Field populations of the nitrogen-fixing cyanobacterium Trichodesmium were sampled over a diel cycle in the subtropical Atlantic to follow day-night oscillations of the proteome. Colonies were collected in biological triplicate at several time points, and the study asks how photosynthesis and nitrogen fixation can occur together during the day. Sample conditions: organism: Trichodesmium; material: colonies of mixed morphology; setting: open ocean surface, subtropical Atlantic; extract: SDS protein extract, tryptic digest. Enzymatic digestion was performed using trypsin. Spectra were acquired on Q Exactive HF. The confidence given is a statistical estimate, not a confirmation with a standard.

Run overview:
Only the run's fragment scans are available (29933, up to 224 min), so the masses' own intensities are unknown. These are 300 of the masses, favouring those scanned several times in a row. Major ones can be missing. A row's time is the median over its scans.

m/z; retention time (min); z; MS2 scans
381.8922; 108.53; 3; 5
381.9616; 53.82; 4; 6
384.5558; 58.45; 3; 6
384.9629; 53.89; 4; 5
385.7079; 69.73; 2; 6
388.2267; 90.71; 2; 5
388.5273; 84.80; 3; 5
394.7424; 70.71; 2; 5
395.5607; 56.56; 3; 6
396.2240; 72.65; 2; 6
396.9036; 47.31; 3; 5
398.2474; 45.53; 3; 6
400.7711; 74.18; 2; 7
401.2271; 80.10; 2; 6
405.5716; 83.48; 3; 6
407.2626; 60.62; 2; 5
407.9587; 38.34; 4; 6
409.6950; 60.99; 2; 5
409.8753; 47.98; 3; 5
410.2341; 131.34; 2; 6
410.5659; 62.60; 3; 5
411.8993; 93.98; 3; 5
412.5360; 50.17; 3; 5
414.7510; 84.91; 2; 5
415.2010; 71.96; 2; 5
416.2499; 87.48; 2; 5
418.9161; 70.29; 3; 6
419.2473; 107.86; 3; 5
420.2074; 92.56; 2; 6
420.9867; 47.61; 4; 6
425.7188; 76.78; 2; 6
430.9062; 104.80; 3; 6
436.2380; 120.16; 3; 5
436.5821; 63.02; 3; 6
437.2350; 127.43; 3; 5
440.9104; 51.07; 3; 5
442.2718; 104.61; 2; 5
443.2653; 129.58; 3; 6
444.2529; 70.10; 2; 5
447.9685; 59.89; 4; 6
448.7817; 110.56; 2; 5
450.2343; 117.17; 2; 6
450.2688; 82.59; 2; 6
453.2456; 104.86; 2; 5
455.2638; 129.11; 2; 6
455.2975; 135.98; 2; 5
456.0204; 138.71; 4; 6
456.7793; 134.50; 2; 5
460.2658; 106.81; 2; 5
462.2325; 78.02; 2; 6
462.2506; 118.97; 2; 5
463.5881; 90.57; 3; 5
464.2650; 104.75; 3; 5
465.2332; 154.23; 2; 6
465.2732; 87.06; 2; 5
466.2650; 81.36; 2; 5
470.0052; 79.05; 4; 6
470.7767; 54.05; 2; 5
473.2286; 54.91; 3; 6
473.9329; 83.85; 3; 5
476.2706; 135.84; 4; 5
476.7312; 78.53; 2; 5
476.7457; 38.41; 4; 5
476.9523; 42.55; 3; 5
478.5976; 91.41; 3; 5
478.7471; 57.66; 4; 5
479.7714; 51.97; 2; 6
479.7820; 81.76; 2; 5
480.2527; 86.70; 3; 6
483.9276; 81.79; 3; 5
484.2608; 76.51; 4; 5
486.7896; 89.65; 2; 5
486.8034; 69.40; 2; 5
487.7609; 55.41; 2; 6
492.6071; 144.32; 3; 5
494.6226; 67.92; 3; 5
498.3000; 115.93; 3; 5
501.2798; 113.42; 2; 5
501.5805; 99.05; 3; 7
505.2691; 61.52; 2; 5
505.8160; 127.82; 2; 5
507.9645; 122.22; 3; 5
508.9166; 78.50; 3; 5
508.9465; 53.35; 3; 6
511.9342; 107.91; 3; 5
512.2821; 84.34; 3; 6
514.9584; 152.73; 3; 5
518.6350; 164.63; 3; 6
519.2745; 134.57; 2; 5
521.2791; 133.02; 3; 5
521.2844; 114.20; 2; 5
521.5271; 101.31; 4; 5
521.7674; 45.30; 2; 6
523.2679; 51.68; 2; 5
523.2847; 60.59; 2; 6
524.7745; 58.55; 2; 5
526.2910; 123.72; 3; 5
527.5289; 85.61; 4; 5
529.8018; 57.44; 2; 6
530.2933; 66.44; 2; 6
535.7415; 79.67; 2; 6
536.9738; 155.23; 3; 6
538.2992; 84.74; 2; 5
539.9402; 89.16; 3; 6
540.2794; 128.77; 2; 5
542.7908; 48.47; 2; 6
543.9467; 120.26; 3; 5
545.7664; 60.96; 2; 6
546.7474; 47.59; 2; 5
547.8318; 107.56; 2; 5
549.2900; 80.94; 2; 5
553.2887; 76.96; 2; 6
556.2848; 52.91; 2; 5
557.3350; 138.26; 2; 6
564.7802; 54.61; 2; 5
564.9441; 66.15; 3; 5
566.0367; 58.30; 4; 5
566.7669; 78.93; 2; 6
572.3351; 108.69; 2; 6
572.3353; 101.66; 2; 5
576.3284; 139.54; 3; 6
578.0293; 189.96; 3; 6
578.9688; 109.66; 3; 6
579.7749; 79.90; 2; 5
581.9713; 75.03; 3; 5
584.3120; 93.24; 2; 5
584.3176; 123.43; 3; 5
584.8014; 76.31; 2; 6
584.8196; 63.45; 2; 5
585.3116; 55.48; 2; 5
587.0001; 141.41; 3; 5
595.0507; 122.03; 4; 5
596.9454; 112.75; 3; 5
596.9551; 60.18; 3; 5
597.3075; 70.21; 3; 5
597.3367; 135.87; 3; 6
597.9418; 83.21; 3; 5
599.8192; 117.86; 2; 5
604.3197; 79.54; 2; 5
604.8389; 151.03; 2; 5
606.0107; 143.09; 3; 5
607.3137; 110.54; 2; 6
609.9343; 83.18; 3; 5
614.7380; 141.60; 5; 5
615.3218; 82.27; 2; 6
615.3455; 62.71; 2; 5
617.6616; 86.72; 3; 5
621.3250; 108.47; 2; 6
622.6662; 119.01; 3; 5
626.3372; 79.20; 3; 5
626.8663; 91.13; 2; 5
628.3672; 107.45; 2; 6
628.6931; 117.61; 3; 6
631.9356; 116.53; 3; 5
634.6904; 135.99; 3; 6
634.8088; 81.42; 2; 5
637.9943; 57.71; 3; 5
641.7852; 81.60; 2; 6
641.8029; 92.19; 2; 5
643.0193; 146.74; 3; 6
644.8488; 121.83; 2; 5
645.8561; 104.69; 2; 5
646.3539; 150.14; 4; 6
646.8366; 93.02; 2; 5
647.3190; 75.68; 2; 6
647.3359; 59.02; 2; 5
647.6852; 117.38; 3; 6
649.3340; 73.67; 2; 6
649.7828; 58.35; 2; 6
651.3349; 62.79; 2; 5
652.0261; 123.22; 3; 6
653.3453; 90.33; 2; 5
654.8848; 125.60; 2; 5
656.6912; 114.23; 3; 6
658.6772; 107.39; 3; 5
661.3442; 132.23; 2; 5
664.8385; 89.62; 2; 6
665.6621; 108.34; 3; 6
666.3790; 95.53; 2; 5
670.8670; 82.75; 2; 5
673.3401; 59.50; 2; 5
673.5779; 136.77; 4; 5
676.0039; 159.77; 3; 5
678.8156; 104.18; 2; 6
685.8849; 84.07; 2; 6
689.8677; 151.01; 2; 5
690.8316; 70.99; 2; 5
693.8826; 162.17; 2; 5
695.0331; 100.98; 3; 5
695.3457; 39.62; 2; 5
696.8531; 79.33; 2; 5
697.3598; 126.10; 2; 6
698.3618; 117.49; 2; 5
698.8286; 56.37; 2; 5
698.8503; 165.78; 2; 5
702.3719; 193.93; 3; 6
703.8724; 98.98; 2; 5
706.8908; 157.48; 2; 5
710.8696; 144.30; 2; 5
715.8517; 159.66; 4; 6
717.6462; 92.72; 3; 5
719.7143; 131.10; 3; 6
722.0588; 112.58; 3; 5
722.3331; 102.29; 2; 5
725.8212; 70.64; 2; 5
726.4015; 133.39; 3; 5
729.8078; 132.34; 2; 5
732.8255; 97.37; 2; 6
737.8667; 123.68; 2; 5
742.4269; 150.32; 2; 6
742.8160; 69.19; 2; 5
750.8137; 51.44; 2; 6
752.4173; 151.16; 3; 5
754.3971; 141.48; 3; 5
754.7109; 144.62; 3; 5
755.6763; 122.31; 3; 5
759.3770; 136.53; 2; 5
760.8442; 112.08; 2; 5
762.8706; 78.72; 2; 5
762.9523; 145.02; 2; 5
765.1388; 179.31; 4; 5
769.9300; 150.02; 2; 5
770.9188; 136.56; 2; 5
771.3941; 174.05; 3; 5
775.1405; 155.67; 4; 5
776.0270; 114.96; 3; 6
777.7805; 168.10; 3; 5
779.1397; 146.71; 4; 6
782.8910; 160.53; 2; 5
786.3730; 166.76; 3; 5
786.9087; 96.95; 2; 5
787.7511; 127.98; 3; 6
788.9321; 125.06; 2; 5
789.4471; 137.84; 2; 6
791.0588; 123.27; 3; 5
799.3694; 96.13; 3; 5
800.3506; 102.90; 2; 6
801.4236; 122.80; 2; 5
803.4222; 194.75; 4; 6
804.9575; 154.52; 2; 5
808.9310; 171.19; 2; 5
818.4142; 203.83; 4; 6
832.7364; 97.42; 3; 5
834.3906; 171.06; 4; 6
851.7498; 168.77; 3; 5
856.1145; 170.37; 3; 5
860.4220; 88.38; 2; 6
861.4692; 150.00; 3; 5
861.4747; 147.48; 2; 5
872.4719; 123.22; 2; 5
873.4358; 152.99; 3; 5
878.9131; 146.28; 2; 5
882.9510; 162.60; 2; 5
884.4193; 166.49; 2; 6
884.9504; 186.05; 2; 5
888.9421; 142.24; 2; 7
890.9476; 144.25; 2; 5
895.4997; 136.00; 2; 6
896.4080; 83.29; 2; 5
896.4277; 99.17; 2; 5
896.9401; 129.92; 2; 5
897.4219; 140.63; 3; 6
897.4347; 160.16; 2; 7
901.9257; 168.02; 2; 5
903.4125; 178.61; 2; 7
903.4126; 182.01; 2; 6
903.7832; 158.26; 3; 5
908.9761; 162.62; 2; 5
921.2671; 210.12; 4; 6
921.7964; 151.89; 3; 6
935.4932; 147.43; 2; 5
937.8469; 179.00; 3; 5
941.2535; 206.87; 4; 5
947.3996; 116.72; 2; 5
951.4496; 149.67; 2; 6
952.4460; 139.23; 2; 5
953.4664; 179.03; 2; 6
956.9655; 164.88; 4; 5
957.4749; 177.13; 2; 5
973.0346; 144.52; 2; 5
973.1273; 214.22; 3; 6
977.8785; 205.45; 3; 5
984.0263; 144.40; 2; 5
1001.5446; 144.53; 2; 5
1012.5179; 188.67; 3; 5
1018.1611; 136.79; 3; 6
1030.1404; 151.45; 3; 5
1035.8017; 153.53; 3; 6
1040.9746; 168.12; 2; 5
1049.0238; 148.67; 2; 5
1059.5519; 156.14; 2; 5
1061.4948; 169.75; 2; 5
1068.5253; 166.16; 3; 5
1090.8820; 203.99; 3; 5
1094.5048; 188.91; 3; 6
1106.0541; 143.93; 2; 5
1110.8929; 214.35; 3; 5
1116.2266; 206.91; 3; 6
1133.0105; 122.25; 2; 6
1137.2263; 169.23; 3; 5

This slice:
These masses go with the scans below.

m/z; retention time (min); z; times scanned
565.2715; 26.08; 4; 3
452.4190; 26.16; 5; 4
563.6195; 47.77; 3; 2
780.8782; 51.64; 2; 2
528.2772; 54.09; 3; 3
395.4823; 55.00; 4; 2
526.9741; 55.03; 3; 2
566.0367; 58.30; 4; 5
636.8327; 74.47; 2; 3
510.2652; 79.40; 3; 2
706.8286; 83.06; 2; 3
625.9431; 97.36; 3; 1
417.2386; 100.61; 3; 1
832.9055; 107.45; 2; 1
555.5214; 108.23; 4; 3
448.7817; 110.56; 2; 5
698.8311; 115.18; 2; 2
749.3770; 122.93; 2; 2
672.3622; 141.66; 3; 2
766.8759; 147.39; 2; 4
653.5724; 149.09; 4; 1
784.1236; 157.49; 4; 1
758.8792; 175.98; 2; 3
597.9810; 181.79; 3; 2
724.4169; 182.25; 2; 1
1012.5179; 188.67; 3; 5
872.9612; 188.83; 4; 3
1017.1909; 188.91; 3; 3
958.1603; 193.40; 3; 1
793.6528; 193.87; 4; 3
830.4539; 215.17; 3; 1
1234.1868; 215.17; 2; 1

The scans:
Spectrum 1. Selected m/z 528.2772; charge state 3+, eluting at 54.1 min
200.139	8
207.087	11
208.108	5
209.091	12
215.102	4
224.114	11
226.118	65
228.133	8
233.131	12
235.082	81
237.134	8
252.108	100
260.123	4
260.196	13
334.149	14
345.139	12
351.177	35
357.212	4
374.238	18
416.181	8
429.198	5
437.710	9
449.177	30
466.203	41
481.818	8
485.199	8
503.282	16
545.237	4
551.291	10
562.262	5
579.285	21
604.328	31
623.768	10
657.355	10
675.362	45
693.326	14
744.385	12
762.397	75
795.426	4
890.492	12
Explained peaks: 260.20 (y2+) | 374.24 (y3+) | 503.28 (y4+) | 604.33 (y5+) | 675.36 (y6+) | 762.40 (y7+) | 890.49 (y8+) | 252.11 (b2+) | 351.18 (b3+) | 466.20 (b4+) | 579.29 (b5+) | 693.33 (b6+) | 357.21 (y3-NH3+) | 657.36 (y6-H2O+) | 744.39 (y7-H2O+) | 235.08 (b2-NH3+) | 334.15 (b3-NH3+) | 449.18 (b4-NH3+) | 562.26 (b5-NH3+) | 224.11 (a2+) | 551.29 (a5+) | 200.14 (int(IN-CO)) | 215.10 (int(VD)) | 228.13 (int(IN)) | 237.13 (int(HV)) | 260.12 (int(SAT)) | 345.14 (int(TEN))
Candidates, best first:
#1 NHVDINKSATENLK [firm, 99%]

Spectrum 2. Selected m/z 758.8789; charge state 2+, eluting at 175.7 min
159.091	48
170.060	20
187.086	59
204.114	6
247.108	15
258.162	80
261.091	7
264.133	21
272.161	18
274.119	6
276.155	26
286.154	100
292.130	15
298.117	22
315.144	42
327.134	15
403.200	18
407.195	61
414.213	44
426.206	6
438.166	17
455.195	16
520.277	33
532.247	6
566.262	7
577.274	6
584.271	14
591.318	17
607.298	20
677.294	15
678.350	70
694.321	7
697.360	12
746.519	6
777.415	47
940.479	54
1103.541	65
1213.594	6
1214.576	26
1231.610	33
Explained peaks: 276.16 (y2+) | 407.20 (y3+) | 520.28 (y4+) | 591.32 (y5+) | 678.35 (y6+) | 777.42 (y7+) | 940.48 (y8+) | 1103.54 (y9+) | 1231.61 (y10+) | 286.15 (b2+) | 414.21 (b3+) | 577.27 (b4+) | 1213.59 (y10-H2O+) | 1214.58 (y10-NH3+) | 607.30 (y10-H2O++) | 258.16 (a2+) | 261.09 (int(ME)) | 264.13 (int(QY-CO)) | 272.16 (int(SAI)) | 292.13 (int(QY)) | 315.14 (int(WQ)) | 327.13 (int(YY)) | 403.20 (int(SAIM)) | 455.20 (int(QYY)) | 159.09 (immonium W)
Candidates, best first:
#1 VWQYYVSAIMEK [firm, 99%]

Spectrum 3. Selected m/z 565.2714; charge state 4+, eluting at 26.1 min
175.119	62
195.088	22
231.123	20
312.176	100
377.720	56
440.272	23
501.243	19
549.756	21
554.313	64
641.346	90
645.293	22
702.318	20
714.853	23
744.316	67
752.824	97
Explained peaks: 175.12 (y1+) | 312.18 (y2+) | 440.27 (y3+) | 554.31 (y4+) | 641.35 (y5+) | 377.72 (y6++) | 714.85 (y12++) | 501.24 (b5+) | 645.29 (b7+) | 702.32 (b8+) | 752.82 (b15++) | 744.32 (b15-NH3++) | 195.09 (int(GH))
Candidates, best first:
#1 GTRGESGGQTGHTYDISNKHR [firm, 99%]

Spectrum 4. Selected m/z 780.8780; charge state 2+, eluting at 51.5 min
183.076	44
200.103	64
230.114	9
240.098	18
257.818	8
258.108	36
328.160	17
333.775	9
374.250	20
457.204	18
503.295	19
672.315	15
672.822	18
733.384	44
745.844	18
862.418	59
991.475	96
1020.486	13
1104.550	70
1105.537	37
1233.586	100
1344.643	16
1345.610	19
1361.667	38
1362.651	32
Explained peaks: 733.38 (y6+) | 862.42 (y7+) | 991.48 (y8+) | 1104.55 (y9+) | 1233.59 (y10+) | 1361.67 (y11+) | 200.10 (b2+) | 328.16 (b3+) | 457.20 (b4+) | 1344.64 (y11-NH3+) | 672.32 (y11-H2O++) | 672.82 (y11-NH3++) | 183.08 (b2-NH3+) | 230.11 (int(QE-CO)) | 240.10 (int(QE-H2O)) | 258.11 (int(QE))
Candidates, best first:
#1 AQQELEEAED[+14.0157]RTK [speculative, 35%]
#2 AQQELEEAEDR[+14.0157]TK [speculative, 25%]
#3 AQQELEEAE[+14.0157]DRTK [speculative, 25%]
Same sequence; the site is what is uncertain.

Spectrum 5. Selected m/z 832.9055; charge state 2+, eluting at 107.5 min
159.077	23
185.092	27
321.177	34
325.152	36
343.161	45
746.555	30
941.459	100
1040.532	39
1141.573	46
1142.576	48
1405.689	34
Explained peaks: 321.18 (y3+) | 941.46 (y8+) | 1040.53 (y9+) | 1141.57 (y10+) | 1405.69 (y12+) | 159.08 (b2+) | 343.16 (b4-H2O+) | 1142.58 (y10+ iso1)
Candidates, best first:
#1 SATTYTVSYEQLSSK [good, 90%]

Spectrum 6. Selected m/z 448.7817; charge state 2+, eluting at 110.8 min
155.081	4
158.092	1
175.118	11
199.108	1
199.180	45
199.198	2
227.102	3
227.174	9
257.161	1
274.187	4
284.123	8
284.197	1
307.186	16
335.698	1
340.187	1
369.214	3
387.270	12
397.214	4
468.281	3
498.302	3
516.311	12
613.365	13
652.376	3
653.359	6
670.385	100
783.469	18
Explained peaks: 175.12 (y1+) | 274.19 (y2+) | 387.27 (y3+) | 516.31 (y4+) | 613.37 (y5+) | 307.19 (y5++) | 670.39 (y6+) | 335.70 (y6++) | 783.47 (y7+) | 227.17 (b2+) | 284.20 (b3+) | 158.09 (y1-NH3+) | 257.16 (y2-NH3+) | 498.30 (y4-H2O+) | 652.38 (y6-H2O+) | 653.36 (y6-NH3+) | 199.18 (a2+) | 155.08 (int(GP)) | 199.11 (int(PE-CO)) | 227.10 (int(PE)) | 284.12 (int(GPE)) | 340.19 (int(PEL))
Candidates, best first:
#1 LLGPELVR [firm, 98%]

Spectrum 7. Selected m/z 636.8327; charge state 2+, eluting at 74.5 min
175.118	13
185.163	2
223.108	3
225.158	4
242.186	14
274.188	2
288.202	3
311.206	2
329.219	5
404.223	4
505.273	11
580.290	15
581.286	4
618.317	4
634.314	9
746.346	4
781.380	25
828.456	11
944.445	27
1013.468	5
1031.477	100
Explained peaks: 175.12 (y1+) | 404.22 (y4+) | 505.27 (y5+) | 634.31 (y6+) | 781.38 (y7+) | 944.45 (y8+) | 1031.48 (y9+) | 580.29 (y10++) | 242.19 (b2+) | 329.22 (b3+) | 1013.47 (y9-H2O+) | 225.16 (b2-NH3+) | 311.21 (b3-H2O+)
Candidates, best first:
#1 LKSYFETGTAR [firm, 99%]

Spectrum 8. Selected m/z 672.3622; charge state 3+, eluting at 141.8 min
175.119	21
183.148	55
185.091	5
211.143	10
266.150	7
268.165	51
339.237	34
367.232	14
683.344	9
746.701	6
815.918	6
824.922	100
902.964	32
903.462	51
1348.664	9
Explained peaks: 175.12 (y1+) | 683.34 (y11++) | 824.92 (y14++) | 902.96 (y16++) | 211.14 (b2+) | 268.17 (b3+) | 367.23 (b4+) | 1348.66 (y11-NH3+) | 815.92 (y14-H2O++) | 183.15 (a2+) | 339.24 (a4+) | 185.09 (int(PS)) | 903.46 (y16++ iso1)
Candidates, best first:
#1 PIGVPSVPYRLPGSQYER [good, 90%]

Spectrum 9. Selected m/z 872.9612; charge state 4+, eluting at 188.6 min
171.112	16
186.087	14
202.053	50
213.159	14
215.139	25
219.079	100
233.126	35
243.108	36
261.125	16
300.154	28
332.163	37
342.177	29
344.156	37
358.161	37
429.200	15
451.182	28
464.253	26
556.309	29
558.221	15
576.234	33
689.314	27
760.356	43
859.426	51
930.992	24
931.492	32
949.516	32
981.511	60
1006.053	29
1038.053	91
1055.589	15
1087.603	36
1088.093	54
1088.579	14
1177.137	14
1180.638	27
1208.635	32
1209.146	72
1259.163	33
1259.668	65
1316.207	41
Explained peaks: 464.25 (y4+) | 930.99 (y17++) | 981.51 (y18++) | 1038.05 (y19++) | 1087.60 (y20++) | 1208.64 (y23++) | 1259.16 (y24++) | 219.08 (b2+) | 332.16 (b3+) | 576.23 (b5+) | 689.31 (b6+) | 760.36 (b7+) | 859.43 (b8+) | 949.52 (y18-CH4SO++) | 1006.05 (y19-CH4SO++) | 1055.59 (y20-CH4SO++) | 558.22 (b5-H2O+) | 171.11 (int(AV)) | 186.09 (int(GQ)) | 213.16 (int(VL)) | 215.14 (int(LT)) | 243.11 (int(GGQ)) | 261.13 (int(M[+15.9949]L)) | 300.15 (int(DIA)) | 342.18 (int(GGQV)) | 344.16 (int(TGGQ)) | 358.16 (int(LED)) | 429.20 (int(EDIA)) | 931.49 (y17++ iso1) | 1209.15 (y23++ iso1) | 1259.67 (y24++ iso1)
Candidates, best first:
#1 AM[+15.9949]LEDIAVLTGGQVITEDAGLKLENAKLDM[+15.9949]LGK [good, 90%]

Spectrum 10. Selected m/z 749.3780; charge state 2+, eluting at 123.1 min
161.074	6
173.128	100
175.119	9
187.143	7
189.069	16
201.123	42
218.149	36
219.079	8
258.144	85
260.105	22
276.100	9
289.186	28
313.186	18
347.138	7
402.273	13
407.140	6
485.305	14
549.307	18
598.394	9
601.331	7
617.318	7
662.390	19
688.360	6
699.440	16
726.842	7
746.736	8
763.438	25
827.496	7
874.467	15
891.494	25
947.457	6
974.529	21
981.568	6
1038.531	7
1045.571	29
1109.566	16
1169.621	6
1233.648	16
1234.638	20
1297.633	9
Explained peaks: 218.15 (y2+) | 289.19 (y3+) | 402.27 (y4+) | 549.31 (y5+) | 662.39 (y6+) | 763.44 (y7+) | 891.49 (y8+) | 1038.53 (y9+) | 1109.57 (y10+) | 1297.63 (y12+) | 201.12 (b2+) | 258.14 (b3+) | 485.31 (y5-CH4SO+) | 598.39 (y6-CH4SO+) | 699.44 (y7-CH4SO+) | 827.50 (y8-CH4SO+) | 874.47 (y8-NH3+) | 974.53 (y9-CH4SO+) | 1045.57 (y10-CH4SO+) | 173.13 (a2+) | 161.07 (int(GM-CO)) | 189.07 (int(GM)) | 219.08 (int(AM[+15.9949])) | 260.11 (int(GMA)) | 276.10 (int(M[+15.9949]Q)) | 347.14 (int(AM[+15.9949]Q)) | 407.14 (int(GMAM[+15.9949]))
Candidates, best first:
#1 SIGMAM[+15.9949]QTLM[+15.9949]LAAK [firm, 99%]

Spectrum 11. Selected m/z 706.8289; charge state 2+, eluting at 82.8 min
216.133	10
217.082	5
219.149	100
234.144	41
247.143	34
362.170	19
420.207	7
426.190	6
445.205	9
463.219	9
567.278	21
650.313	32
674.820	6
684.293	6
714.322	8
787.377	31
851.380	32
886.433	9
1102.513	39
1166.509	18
Explained peaks: 234.14 (y2+) | 420.21 (y4+) | 567.28 (y5+) | 714.32 (y6+) | 851.38 (y7+) | 426.19 (y7++) | 1166.51 (y10+) | 247.14 (b2+) | 362.17 (b3+) | 463.22 (b4+) | 216.13 (y2-H2O+) | 650.31 (y6-CH4SO+) | 787.38 (y7-CH4SO+) | 1102.51 (y10-CH4SO+) | 445.21 (b4-H2O+) | 219.15 (a2+) | 217.08 (int(DT))
Candidates, best first:
#1 FVDTVHM[+15.9949]FGESK [firm, 99%]

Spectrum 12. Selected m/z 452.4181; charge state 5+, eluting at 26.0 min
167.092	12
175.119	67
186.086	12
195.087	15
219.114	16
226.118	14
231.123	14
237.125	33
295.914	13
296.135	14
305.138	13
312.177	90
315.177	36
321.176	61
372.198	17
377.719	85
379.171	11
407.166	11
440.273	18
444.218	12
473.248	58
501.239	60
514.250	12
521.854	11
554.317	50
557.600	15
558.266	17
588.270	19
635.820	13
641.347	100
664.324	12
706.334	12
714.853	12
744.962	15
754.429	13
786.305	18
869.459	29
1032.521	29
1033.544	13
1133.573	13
Same neutral mass as scan 3, in a different charge state and at about the same time. Recurring here: scan 3's b5+, y1+, y2+, y3+, y4+, y5+, y6++ and y12++.
Explained peaks: 175.12 (y1+) | 312.18 (y2+) | 440.27 (y3+) | 554.32 (y4+) | 641.35 (y5+) | 321.18 (y5++) | 754.43 (y6+) | 377.72 (y6++) | 869.46 (y7+) | 1032.52 (y8+) | 1133.57 (y9+) | 635.82 (y10++) | 664.32 (y11++) | 714.85 (y12++) | 557.60 (y15+++) | 315.18 (b3+) | 372.20 (b4+) | 501.24 (b5+) | 588.27 (b6+) | 706.33 (y12-NH3++) | 473.25 (a5+) | 167.09 (int(GH-CO)) | 186.09 (int(GQ)) | 195.09 (int(GH)) | 296.14 (int(TGH)) | 444.22 (int(TRGE))
Candidates, best first:
#1 GTRGESGGQTGHTYDISNKHR [firm, 99%]

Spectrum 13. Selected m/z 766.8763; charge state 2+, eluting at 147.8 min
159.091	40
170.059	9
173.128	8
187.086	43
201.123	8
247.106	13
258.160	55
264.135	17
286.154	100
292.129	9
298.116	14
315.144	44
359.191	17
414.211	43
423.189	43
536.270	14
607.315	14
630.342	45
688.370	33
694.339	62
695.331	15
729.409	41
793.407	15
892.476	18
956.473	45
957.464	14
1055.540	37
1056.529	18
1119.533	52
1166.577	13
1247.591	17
Relative to scan 2, this peptide measures about 15.99 Da heavier. Shared peaks include that scan's b2+ and b3+. Moved by the same mass: scan 2's y3+ to 423.19, y4+ to 536.27, y5+ to 607.32, y6+ to 694.34, y7+ to 793.41.
Explained peaks: 423.19 (y3+) | 536.27 (y4+) | 607.32 (y5+) | 694.34 (y6+) | 793.41 (y7+) | 956.47 (y8+) | 1119.53 (y9+) | 1247.59 (y10+) | 286.15 (b2+) | 414.21 (b3+) | 359.19 (y3-CH4SO+) | 630.34 (y6-CH4SO+) | 729.41 (y7-CH4SO+) | 892.48 (y8-CH4SO+) | 1055.54 (y9-CH4SO+) | 258.16 (a2+) | 264.14 (int(QY-CO)) | 292.13 (int(QY)) | 315.14 (int(WQ)) | 159.09 (immonium W)
Candidates, best first:
#1 VWQYYVSAIM[+15.9949]EK [firm, 99%]

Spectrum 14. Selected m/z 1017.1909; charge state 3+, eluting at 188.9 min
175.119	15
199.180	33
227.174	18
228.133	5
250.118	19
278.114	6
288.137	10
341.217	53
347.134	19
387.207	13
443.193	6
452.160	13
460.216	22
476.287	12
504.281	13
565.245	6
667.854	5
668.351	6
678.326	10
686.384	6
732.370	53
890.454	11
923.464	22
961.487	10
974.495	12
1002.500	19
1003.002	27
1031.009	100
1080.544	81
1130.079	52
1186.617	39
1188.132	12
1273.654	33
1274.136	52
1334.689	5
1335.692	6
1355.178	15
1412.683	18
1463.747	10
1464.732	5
Explained peaks: 175.12 (y1+) | 1334.69 (y11+) | 667.85 (y11++) | 1463.75 (y12+) | 732.37 (y12++) | 923.46 (y16++) | 1002.50 (y18++) | 1031.01 (y19++) | 1080.54 (y20++) | 1130.08 (y21++) | 1186.62 (y22++) | 1273.65 (y23++) | 1355.18 (y24++) | 227.17 (b2+) | 341.22 (b3+) | 504.28 (b4+) | 678.33 (b5+) | 890.45 (y7-NH3+) | 961.49 (y8-NH3+) | 199.18 (a2+) | 476.29 (a4+) | 228.13 (int(IN)) | 250.12 (int(NY-CO)) | 278.11 (int(NY)) | 288.14 (int(C[+71.0371]L)) | 387.21 (int(C[+71.0371]LV)) | 452.16 (int(NYC[+71.0371])) | 565.25 (int(INYC[+71.0371])) | 668.35 (y11++ iso1) | 1003.00 (y18++ iso1) | 1335.69 (y11+ iso1)
Candidates, best first:
#1 LINYC[+71.0371]LVVGGTGPLDEWGIAGQREVYR [tentative, 40%]

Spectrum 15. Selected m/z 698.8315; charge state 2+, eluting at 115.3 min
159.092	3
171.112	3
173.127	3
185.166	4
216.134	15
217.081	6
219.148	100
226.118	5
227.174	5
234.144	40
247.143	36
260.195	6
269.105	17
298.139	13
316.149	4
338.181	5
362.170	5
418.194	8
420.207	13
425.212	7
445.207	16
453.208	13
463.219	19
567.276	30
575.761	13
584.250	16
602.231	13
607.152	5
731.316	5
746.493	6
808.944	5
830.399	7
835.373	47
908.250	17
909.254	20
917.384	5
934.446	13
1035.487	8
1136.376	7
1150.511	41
Relative to scan 11, the neutral mass is about 15.99 Da lighter. Recurring here: that scan's b2+, b3+, b4+, y2+, y4+ and y5+. Shifted by that mass, divided by the ion's charge: scan 11's y7+ to 835.37, y7++ to 418.19, y10+ to 1150.51.
Explained peaks: 234.14 (y2+) | 420.21 (y4+) | 567.28 (y5+) | 835.37 (y7+) | 418.19 (y7++) | 934.45 (y8+) | 1035.49 (y9+) | 1150.51 (y10+) | 575.76 (y10++) | 247.14 (b2+) | 362.17 (b3+) | 463.22 (b4+) | 216.13 (y2-H2O+) | 445.21 (b4-H2O+) | 219.15 (a2+) | 217.08 (int(DT)) | 269.11 (int(HM)) | 298.14 (int(VDT-H2O)) | 316.15 (int(VDT)) | 338.18 (int(TVH)) | 453.21 (int(DTVH))
Candidates, best first:
#1 FVDTVHMFGESK [firm, 99%]

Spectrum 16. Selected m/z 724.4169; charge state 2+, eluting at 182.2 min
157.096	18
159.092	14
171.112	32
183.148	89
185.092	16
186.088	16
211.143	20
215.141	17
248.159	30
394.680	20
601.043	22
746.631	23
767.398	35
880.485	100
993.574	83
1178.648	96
Explained peaks: 248.16 (y2+) | 767.40 (y6+) | 880.49 (y7+) | 993.57 (y8+) | 1178.65 (y10+) | 171.11 (b2+) | 157.10 (int(VG)) | 186.09 (int(GQ))
Candidates, best first:
#1 GLVGQIISRFETK [firm, 99%]

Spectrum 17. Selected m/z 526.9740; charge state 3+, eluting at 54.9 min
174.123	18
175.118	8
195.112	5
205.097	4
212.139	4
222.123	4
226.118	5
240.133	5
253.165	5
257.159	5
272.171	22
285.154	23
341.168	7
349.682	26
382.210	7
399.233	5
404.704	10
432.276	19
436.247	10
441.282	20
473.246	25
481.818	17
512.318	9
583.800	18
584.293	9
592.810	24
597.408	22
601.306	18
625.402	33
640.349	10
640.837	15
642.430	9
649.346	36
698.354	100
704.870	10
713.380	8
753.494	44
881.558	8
Explained peaks: 175.12 (y1+) | 272.17 (y2+) | 473.25 (y4+) | 601.31 (y5+) | 698.35 (y6+) | 349.68 (y6++) | 399.23 (b3+) | 512.32 (b4+) | 625.40 (b5+) | 753.49 (b6+) | 881.56 (b7+) | 441.28 (b7++) | 341.17 (y6-NH3++) | 404.70 (y7-H2O++) | 253.17 (b2-NH3+) | 382.21 (b3-NH3+) | 432.28 (b7-H2O++) | 597.41 (a5+) | 226.12 (int(QP)) | 257.16 (int(KQ))
Candidates, best first:
#1 LREILKQPQNSPR [firm, 99%]

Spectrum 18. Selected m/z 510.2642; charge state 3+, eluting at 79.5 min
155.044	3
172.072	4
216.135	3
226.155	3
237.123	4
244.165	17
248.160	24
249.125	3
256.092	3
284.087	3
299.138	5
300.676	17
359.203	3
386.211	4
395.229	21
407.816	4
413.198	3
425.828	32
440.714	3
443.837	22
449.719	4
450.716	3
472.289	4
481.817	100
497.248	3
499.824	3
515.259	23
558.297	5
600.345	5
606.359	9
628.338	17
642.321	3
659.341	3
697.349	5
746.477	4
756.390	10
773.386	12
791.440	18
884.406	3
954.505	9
Explained peaks: 248.16 (y2+) | 395.23 (y3+) | 558.30 (y4+) | 659.34 (y5+) | 773.39 (y6+) | 386.21 (b3+) | 515.26 (b4+) | 628.34 (b5+) | 756.39 (b6+) | 642.32 (y5-NH3+) | 884.41 (y7-NH3+) | 497.25 (b4-H2O+) | 249.13 (b4-H2O++) | 600.35 (a5+)
Candidates, best first:
#1 TQRELQNTYFTK [firm, 99%]

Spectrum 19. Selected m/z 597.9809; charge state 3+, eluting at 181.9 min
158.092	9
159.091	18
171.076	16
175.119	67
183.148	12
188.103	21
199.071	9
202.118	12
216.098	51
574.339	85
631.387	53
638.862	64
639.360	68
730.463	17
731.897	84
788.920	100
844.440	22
Explained peaks: 175.12 (y1+) | 631.39 (y5+) | 730.46 (y6+) | 574.34 (y10++) | 638.86 (y11++) | 731.90 (y12++) | 788.92 (y13++) | 216.10 (b2+) | 158.09 (y1-NH3+) | 199.07 (b2-NH3+) | 188.10 (a2+) | 159.09 (immonium W) | 639.36 (y11++ iso1)
Candidates, best first:
#1 NTNWEGGFRVPFLVR [firm, 99%]

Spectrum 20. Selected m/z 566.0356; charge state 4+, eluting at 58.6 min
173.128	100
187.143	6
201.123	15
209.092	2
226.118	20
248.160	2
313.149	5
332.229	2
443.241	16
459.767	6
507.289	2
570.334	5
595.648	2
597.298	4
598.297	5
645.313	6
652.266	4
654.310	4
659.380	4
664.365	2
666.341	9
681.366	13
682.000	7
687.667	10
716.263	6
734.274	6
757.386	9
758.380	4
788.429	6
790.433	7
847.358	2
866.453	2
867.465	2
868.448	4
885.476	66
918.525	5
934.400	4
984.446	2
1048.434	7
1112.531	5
Explained peaks: 659.38 (y5+) | 788.43 (y6+) | 885.48 (y7+) | 443.24 (y7++) | 507.29 (y8++) | 664.37 (y11++) | 595.65 (y15+++) | 687.67 (y17+++) | 201.12 (b2+) | 934.40 (b8+) | 867.47 (y7-H2O+) | 868.45 (y7-NH3+) | 173.13 (a2+)
Candidates, best first:
#1 SIEM[+15.9949]GREDLSNKPENIREK [good, 90%]

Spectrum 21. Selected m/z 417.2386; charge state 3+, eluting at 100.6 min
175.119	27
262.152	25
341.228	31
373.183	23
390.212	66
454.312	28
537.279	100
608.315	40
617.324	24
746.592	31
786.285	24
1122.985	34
Explained peaks: 175.12 (y1+) | 262.15 (y2+) | 390.21 (y3+) | 537.28 (y4+) | 608.32 (y5+) | 341.23 (b3+) | 454.31 (b4+) | 373.18 (y3-NH3+)
Candidates, best first:
#1 RLALSTAFQSR [firm, 99%]

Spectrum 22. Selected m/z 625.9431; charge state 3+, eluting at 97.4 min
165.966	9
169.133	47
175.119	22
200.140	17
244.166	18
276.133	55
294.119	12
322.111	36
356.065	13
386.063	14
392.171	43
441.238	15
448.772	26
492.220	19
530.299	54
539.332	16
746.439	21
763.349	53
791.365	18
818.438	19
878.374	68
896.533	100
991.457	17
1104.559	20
Explained peaks: no ion series assigned
Candidates, best first: unknown

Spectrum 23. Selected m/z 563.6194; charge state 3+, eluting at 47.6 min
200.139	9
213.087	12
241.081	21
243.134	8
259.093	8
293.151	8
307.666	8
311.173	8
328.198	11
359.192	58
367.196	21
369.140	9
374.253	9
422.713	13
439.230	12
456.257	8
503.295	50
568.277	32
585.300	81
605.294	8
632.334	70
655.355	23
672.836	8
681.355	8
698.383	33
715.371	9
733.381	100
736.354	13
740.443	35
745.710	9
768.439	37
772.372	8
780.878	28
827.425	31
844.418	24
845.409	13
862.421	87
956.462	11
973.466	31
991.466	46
Explained peaks: 733.38 (y6+) | 367.20 (y6++) | 862.42 (y7+) | 991.47 (y8+) | 780.88 (y13++) | 200.14 (b2+) | 328.20 (b3+) | 456.26 (b4+) | 585.30 (b5+) | 293.15 (b5++) | 698.38 (b6+) | 827.43 (b7+) | 956.46 (b8+) | 715.37 (y6-H2O+) | 844.42 (y7-H2O+) | 845.41 (y7-NH3+) | 422.71 (y7-H2O++) | 973.47 (y8-H2O+) | 736.35 (y12-H2O++) | 772.37 (y13-NH3++) | 311.17 (b3-NH3+) | 439.23 (b4-NH3+) | 568.28 (b5-NH3+) | 681.36 (b6-NH3+) | 241.08 (int(EE-H2O)) | 243.13 (int(EL)) | 259.09 (int(EE))
Candidates, best first:
#1 KAQQELEEAED[+14.0157]RTK [speculative, 35%]
#2 KAQQELEEAEDR[+14.0157]TK [speculative, 25%]
#3 KAQQELEEAE[+14.0157]DRTK [speculative, 25%]
Same sequence; the site is what is uncertain.

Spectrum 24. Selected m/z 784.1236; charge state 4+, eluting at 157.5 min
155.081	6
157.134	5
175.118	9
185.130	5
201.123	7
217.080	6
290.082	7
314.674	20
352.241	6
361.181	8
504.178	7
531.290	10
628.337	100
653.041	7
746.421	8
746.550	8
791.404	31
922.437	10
Explained peaks: 175.12 (y1+) | 361.18 (y3+) | 531.29 (y5+) | 628.34 (y6+) | 314.67 (y6++) | 791.40 (y7+) | 922.44 (y8+) | 504.18 (b4+) | 155.08 (int(PG)) | 157.13 (int(IA-CO)) | 185.13 (int(IA)) | 201.12 (int(TV))
Candidates, best first:
#1 C[+57.0215]DIDIRKDLFANTVM[+15.9949]SGGTTMYPGIADR [fair, 80%]
#2 C[+57.0215]DIDIRKDLFANTVMSGGTTM[+15.9949]YPGIADR [speculative, 10%]
Same sequence; the site is what is uncertain.

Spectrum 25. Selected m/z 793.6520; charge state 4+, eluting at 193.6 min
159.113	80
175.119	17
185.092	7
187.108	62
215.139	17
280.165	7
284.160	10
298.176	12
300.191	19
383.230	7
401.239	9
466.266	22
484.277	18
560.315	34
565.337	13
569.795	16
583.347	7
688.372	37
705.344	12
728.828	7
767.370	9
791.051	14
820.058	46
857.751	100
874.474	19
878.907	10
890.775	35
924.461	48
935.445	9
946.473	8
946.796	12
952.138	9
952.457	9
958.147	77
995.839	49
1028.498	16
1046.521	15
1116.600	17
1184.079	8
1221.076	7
Explained peaks: 175.12 (y1+) | 560.32 (y5+) | 688.37 (y6+) | 874.47 (y8+) | 1116.60 (y10+) | 705.34 (y20+++) | 767.37 (y22+++) | 791.05 (y23+++) | 857.75 (y25+++) | 890.78 (y26+++) | 924.46 (y27+++) | 958.15 (y28+++) | 995.84 (y29+++) | 187.11 (b2+) | 300.19 (b3+) | 401.24 (b4+) | 1028.50 (b21++) | 383.23 (b4-H2O+) | 484.28 (b5-H2O+) | 583.35 (b6-H2O+) | 1184.08 (b24-H2O++) | 159.11 (a2+) | 185.09 (int(PS)) | 215.14 (int(IT))
Candidates, best first:
#1 SVITTVVTAADAAGRFPSSSDLESVQGSIQR with a sodium ion in place of a proton (+21.982 Da) (unlocalised) [tentative, 40%]

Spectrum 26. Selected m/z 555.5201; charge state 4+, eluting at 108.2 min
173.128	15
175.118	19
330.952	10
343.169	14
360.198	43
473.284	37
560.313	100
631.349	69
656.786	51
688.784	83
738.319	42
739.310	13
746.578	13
Explained peaks: 175.12 (y1+) | 360.20 (y3+) | 473.28 (y4+) | 560.31 (y5+) | 631.35 (y6+) | 688.78 (b11++) | 738.32 (b12++) | 343.17 (y3-NH3+)
Candidates, best first:
#1 DM[+15.9949]AERGHRYEDVLASINAR [good, 90%]

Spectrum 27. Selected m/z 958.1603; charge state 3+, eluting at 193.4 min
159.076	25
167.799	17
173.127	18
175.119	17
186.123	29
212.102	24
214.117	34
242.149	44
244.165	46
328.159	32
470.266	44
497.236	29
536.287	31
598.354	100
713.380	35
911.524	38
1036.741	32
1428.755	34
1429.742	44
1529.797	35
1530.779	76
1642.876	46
Explained peaks: 244.17 (y2+) | 470.27 (y4+) | 598.35 (y5+) | 713.38 (y6+) | 911.52 (y8+) | 1428.76 (y12+) | 1529.80 (y13+) | 1642.88 (y14+) | 159.08 (b2+) | 497.24 (b5-NH3+) | 242.15 (int(LQ))
Candidates, best first:
#1 SALQNAASIAGM[+15.9949]VLTTE[+14.0157]C[+57.0215]IVVDKPEPK [speculative, 30%]
#2 SALQNAASIAGM[+15.9949]VLTTEC[+57.0215]IIVDKPEPK [speculative, 10%]
The evidence is split between these peptides.

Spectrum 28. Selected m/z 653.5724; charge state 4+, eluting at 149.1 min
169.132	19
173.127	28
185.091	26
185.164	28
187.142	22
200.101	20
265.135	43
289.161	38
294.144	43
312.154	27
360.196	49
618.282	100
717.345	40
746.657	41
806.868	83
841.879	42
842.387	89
Explained peaks: 289.16 (y3+) | 360.20 (y4+) | 618.28 (y6+) | 717.35 (y7+) | 185.09 (b2+) | 841.88 (b15++) | 200.10 (int(AAG))
Candidates, best first:
#1 SPNYRENIWDHAAGAIVVEEAGGR [good, 90%]

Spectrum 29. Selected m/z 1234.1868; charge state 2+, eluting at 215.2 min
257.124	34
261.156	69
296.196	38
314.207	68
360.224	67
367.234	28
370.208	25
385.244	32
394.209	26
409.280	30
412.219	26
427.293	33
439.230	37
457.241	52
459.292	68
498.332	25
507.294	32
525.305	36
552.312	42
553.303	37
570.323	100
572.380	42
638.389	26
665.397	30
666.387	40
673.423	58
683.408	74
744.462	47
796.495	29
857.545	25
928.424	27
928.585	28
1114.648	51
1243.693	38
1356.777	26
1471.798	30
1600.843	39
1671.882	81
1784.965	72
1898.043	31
Explained peaks: 261.16 (y2+) | 360.22 (y3+) | 459.29 (y4+) | 572.38 (y5+) | 673.42 (y6+) | 744.46 (y7+) | 857.55 (y8+) | 928.59 (y9+) | 1114.65 (y11+) | 1243.69 (y12+) | 1356.78 (y13+) | 1471.80 (y14+) | 1600.84 (y15+) | 1671.88 (y16+) | 1784.97 (y17+) | 1898.04 (y18+) | 257.12 (b3+) | 457.24 (b5+) | 570.32 (b6+) | 683.41 (b7+) | 796.50 (b8+) | 439.23 (b5-H2O+) | 552.31 (b6-H2O+) | 553.30 (b6-NH3+) | 665.40 (b7-H2O+) | 666.39 (b7-NH3+) | 296.20 (int(SLL-H2O)) | 314.21 (int(SLL)) | 385.24 (int(ATLV)) | 427.29 (int(SLLI))
Candidates, best first:
#1 AGQSLLIIAEDIEGEALATLVVNK [firm, 99%]

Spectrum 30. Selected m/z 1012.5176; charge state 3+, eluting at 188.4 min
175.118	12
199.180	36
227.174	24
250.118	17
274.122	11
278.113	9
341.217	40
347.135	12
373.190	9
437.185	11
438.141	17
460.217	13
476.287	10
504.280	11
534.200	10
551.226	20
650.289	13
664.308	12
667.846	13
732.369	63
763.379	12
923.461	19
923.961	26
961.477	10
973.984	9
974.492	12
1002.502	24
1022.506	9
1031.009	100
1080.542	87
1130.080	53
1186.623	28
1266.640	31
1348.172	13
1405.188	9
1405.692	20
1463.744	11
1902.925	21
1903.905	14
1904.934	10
Explained peaks: 175.12 (y1+) | 667.85 (y11++) | 1463.74 (y12+) | 732.37 (y12++) | 923.46 (y16++) | 973.98 (y17++) | 1002.50 (y18++) | 1031.01 (y19++) | 1080.54 (y20++) | 1130.08 (y21++) | 1186.62 (y22++) | 1266.64 (y23++) | 1348.17 (y24++) | 1405.19 (y25++) | 227.17 (b2+) | 341.22 (b3+) | 504.28 (b4+) | 664.31 (b5+) | 961.48 (y8-NH3+) | 1022.51 (y19-NH3++) | 199.18 (a2+) | 476.29 (a4+) | 250.12 (int(NY-CO)) | 274.12 (int(C[+57.0215]L)) | 278.11 (int(NY)) | 373.19 (int(C[+57.0215]LV)) | 437.19 (int(YC[+57.0215]L)) | 438.14 (int(NYC[+57.0215])) | 551.23 (int(INYC[+57.0215])) | 923.96 (y16++ iso1) | 974.49 (y17++ iso1) | 1405.69 (y25++ iso1)
Candidates, best first:
#1 LINYC[+57.0215]LVVGGTGPLDEWGIAGQREVYR [firm, 99%]

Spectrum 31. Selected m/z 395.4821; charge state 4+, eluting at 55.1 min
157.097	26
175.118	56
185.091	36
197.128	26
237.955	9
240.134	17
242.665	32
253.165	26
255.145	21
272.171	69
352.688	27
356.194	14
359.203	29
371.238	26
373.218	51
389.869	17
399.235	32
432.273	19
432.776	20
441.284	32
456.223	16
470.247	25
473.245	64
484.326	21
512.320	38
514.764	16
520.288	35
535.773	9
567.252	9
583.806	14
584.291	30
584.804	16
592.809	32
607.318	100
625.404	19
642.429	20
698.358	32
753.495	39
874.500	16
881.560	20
The same neutral mass as scan 17, at another charge and at about the same time. Shared peaks include scan 17's b5+, b6+, b7+, b7++, y1+, y2+, y4+ and y6+.
Explained peaks: 175.12 (y1+) | 272.17 (y2+) | 359.20 (y3+) | 473.25 (y4+) | 698.36 (y6+) | 399.24 (b3+) | 512.32 (b4+) | 625.40 (b5+) | 753.50 (b6+) | 881.56 (b7+) | 441.28 (b7++) | 255.15 (y2-NH3+) | 456.22 (y4-NH3+) | 253.17 (b2-NH3+) | 432.27 (b7-H2O++) | 432.78 (b7-NH3++) | 371.24 (a3+) | 484.33 (a4+) | 157.10 (int(SP-CO)) | 185.09 (int(SP))
Candidates, best first:
#1 LREILKQPQNSPR [firm, 99%]

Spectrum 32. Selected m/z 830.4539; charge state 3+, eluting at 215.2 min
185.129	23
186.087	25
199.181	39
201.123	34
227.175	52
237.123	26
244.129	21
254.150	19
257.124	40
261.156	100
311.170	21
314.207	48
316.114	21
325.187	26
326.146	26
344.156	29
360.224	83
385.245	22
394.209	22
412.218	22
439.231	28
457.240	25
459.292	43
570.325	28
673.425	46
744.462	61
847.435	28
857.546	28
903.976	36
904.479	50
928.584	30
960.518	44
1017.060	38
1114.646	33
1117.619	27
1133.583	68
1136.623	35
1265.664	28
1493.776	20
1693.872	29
Compared with scan 29, this peptide measures about 21.98 Da heavier. Shared peaks include that scan's y2+, y3+, y4+, y6+, y7+, y8+, y9+ and y11+. Shifted by that mass: scan 29's y14+ to 1493.78, y16+ to 1693.87.
Explained peaks: 261.16 (y2+) | 360.22 (y3+) | 459.29 (y4+) | 673.43 (y6+) | 744.46 (y7+) | 857.55 (y8+) | 928.58 (y9+) | 1114.65 (y11+) | 1493.78 (y14+) | 1693.87 (y16+) | 847.44 (y16++) | 903.98 (y17++) | 960.52 (y18++) | 1017.06 (y19++) | 257.12 (b3+) | 344.16 (b4+) | 457.24 (b5+) | 570.33 (b6+) | 1133.58 (b11+) | 244.13 (y2-NH3+) | 326.15 (b4-H2O+) | 439.23 (b5-H2O+) | 185.13 (int(IA)) | 186.09 (int(GQ)) | 199.18 (int(LL-CO)) | 201.12 (int(SL)) | 227.18 (int(LL)) | 314.21 (int(SLL)) | 316.11 (int(EGE)) | 385.25 (int(ATLV)) | 904.48 (y17++ iso1)
Candidates, best first:
#1 AGQSLLIIAEDIEGEALATLVVNK + a sodium ion in place of a proton (+21.982 Da) (site open) [good, 90%]

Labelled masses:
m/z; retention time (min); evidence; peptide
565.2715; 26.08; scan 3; GTRGESGGQTGHTYDISNKHR
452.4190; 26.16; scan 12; GTRGESGGQTGHTYDISNKHR
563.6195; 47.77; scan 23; KAQQELEEAED[+14.0157]RTK (site uncertain)
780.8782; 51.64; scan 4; AQQELEEAED[+14.0157]RTK (site uncertain)
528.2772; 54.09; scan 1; NHVDINKSATENLK
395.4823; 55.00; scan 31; LREILKQPQNSPR
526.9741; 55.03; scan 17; LREILKQPQNSPR
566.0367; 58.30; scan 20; SIEM[+15.9949]GREDLSNKPENIREK
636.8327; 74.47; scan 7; LKSYFETGTAR
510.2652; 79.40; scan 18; TQRELQNTYFTK
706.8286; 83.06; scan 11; FVDTVHM[+15.9949]FGESK
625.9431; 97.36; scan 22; unknown
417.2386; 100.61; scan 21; RLALSTAFQSR
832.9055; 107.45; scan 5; SATTYTVSYEQLSSK
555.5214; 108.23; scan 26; DM[+15.9949]AERGHRYEDVLASINAR
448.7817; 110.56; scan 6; LLGPELVR
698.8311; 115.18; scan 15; FVDTVHMFGESK
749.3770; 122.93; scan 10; SIGMAM[+15.9949]QTLM[+15.9949]LAAK
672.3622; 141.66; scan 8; PIGVPSVPYRLPGSQYER
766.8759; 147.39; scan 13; VWQYYVSAIM[+15.9949]EK
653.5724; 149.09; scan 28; SPNYRENIWDHAAGAIVVEEAGGR
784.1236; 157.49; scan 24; C[+57.0215]DIDIRKDLFANTVM[+15.9949]SGGTTMYPGIADR (site uncertain)
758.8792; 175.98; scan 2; VWQYYVSAIMEK
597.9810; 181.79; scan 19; NTNWEGGFRVPFLVR
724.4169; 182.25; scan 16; GLVGQIISRFETK
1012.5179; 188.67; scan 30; LINYC[+57.0215]LVVGGTGPLDEWGIAGQREVYR
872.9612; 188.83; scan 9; AM[+15.9949]LEDIAVLTGGQVITEDAGLKLENAKLDM[+15.9949]LGK
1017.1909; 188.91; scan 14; LINYC[+71.0371]LVVGGTGPLDEWGIAGQREVYR (only a guess)
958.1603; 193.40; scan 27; SALQNAASIAGM[+15.9949]VLTTE[+14.0157]C[+57.0215]IVVDKPEPK (only a guess)
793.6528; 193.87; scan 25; SVITTVVTAADAAGRFPSSSDLESVQGSIQR with a sodium ion in place of a proton (+21.982 Da); the site is not settled (only a guess)
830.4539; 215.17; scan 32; AGQSLLIIAEDIEGEALATLVVNK + a sodium ion in place of a proton (+21.982 Da) (site open)
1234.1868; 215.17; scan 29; AGQSLLIIAEDIEGEALATLVVNK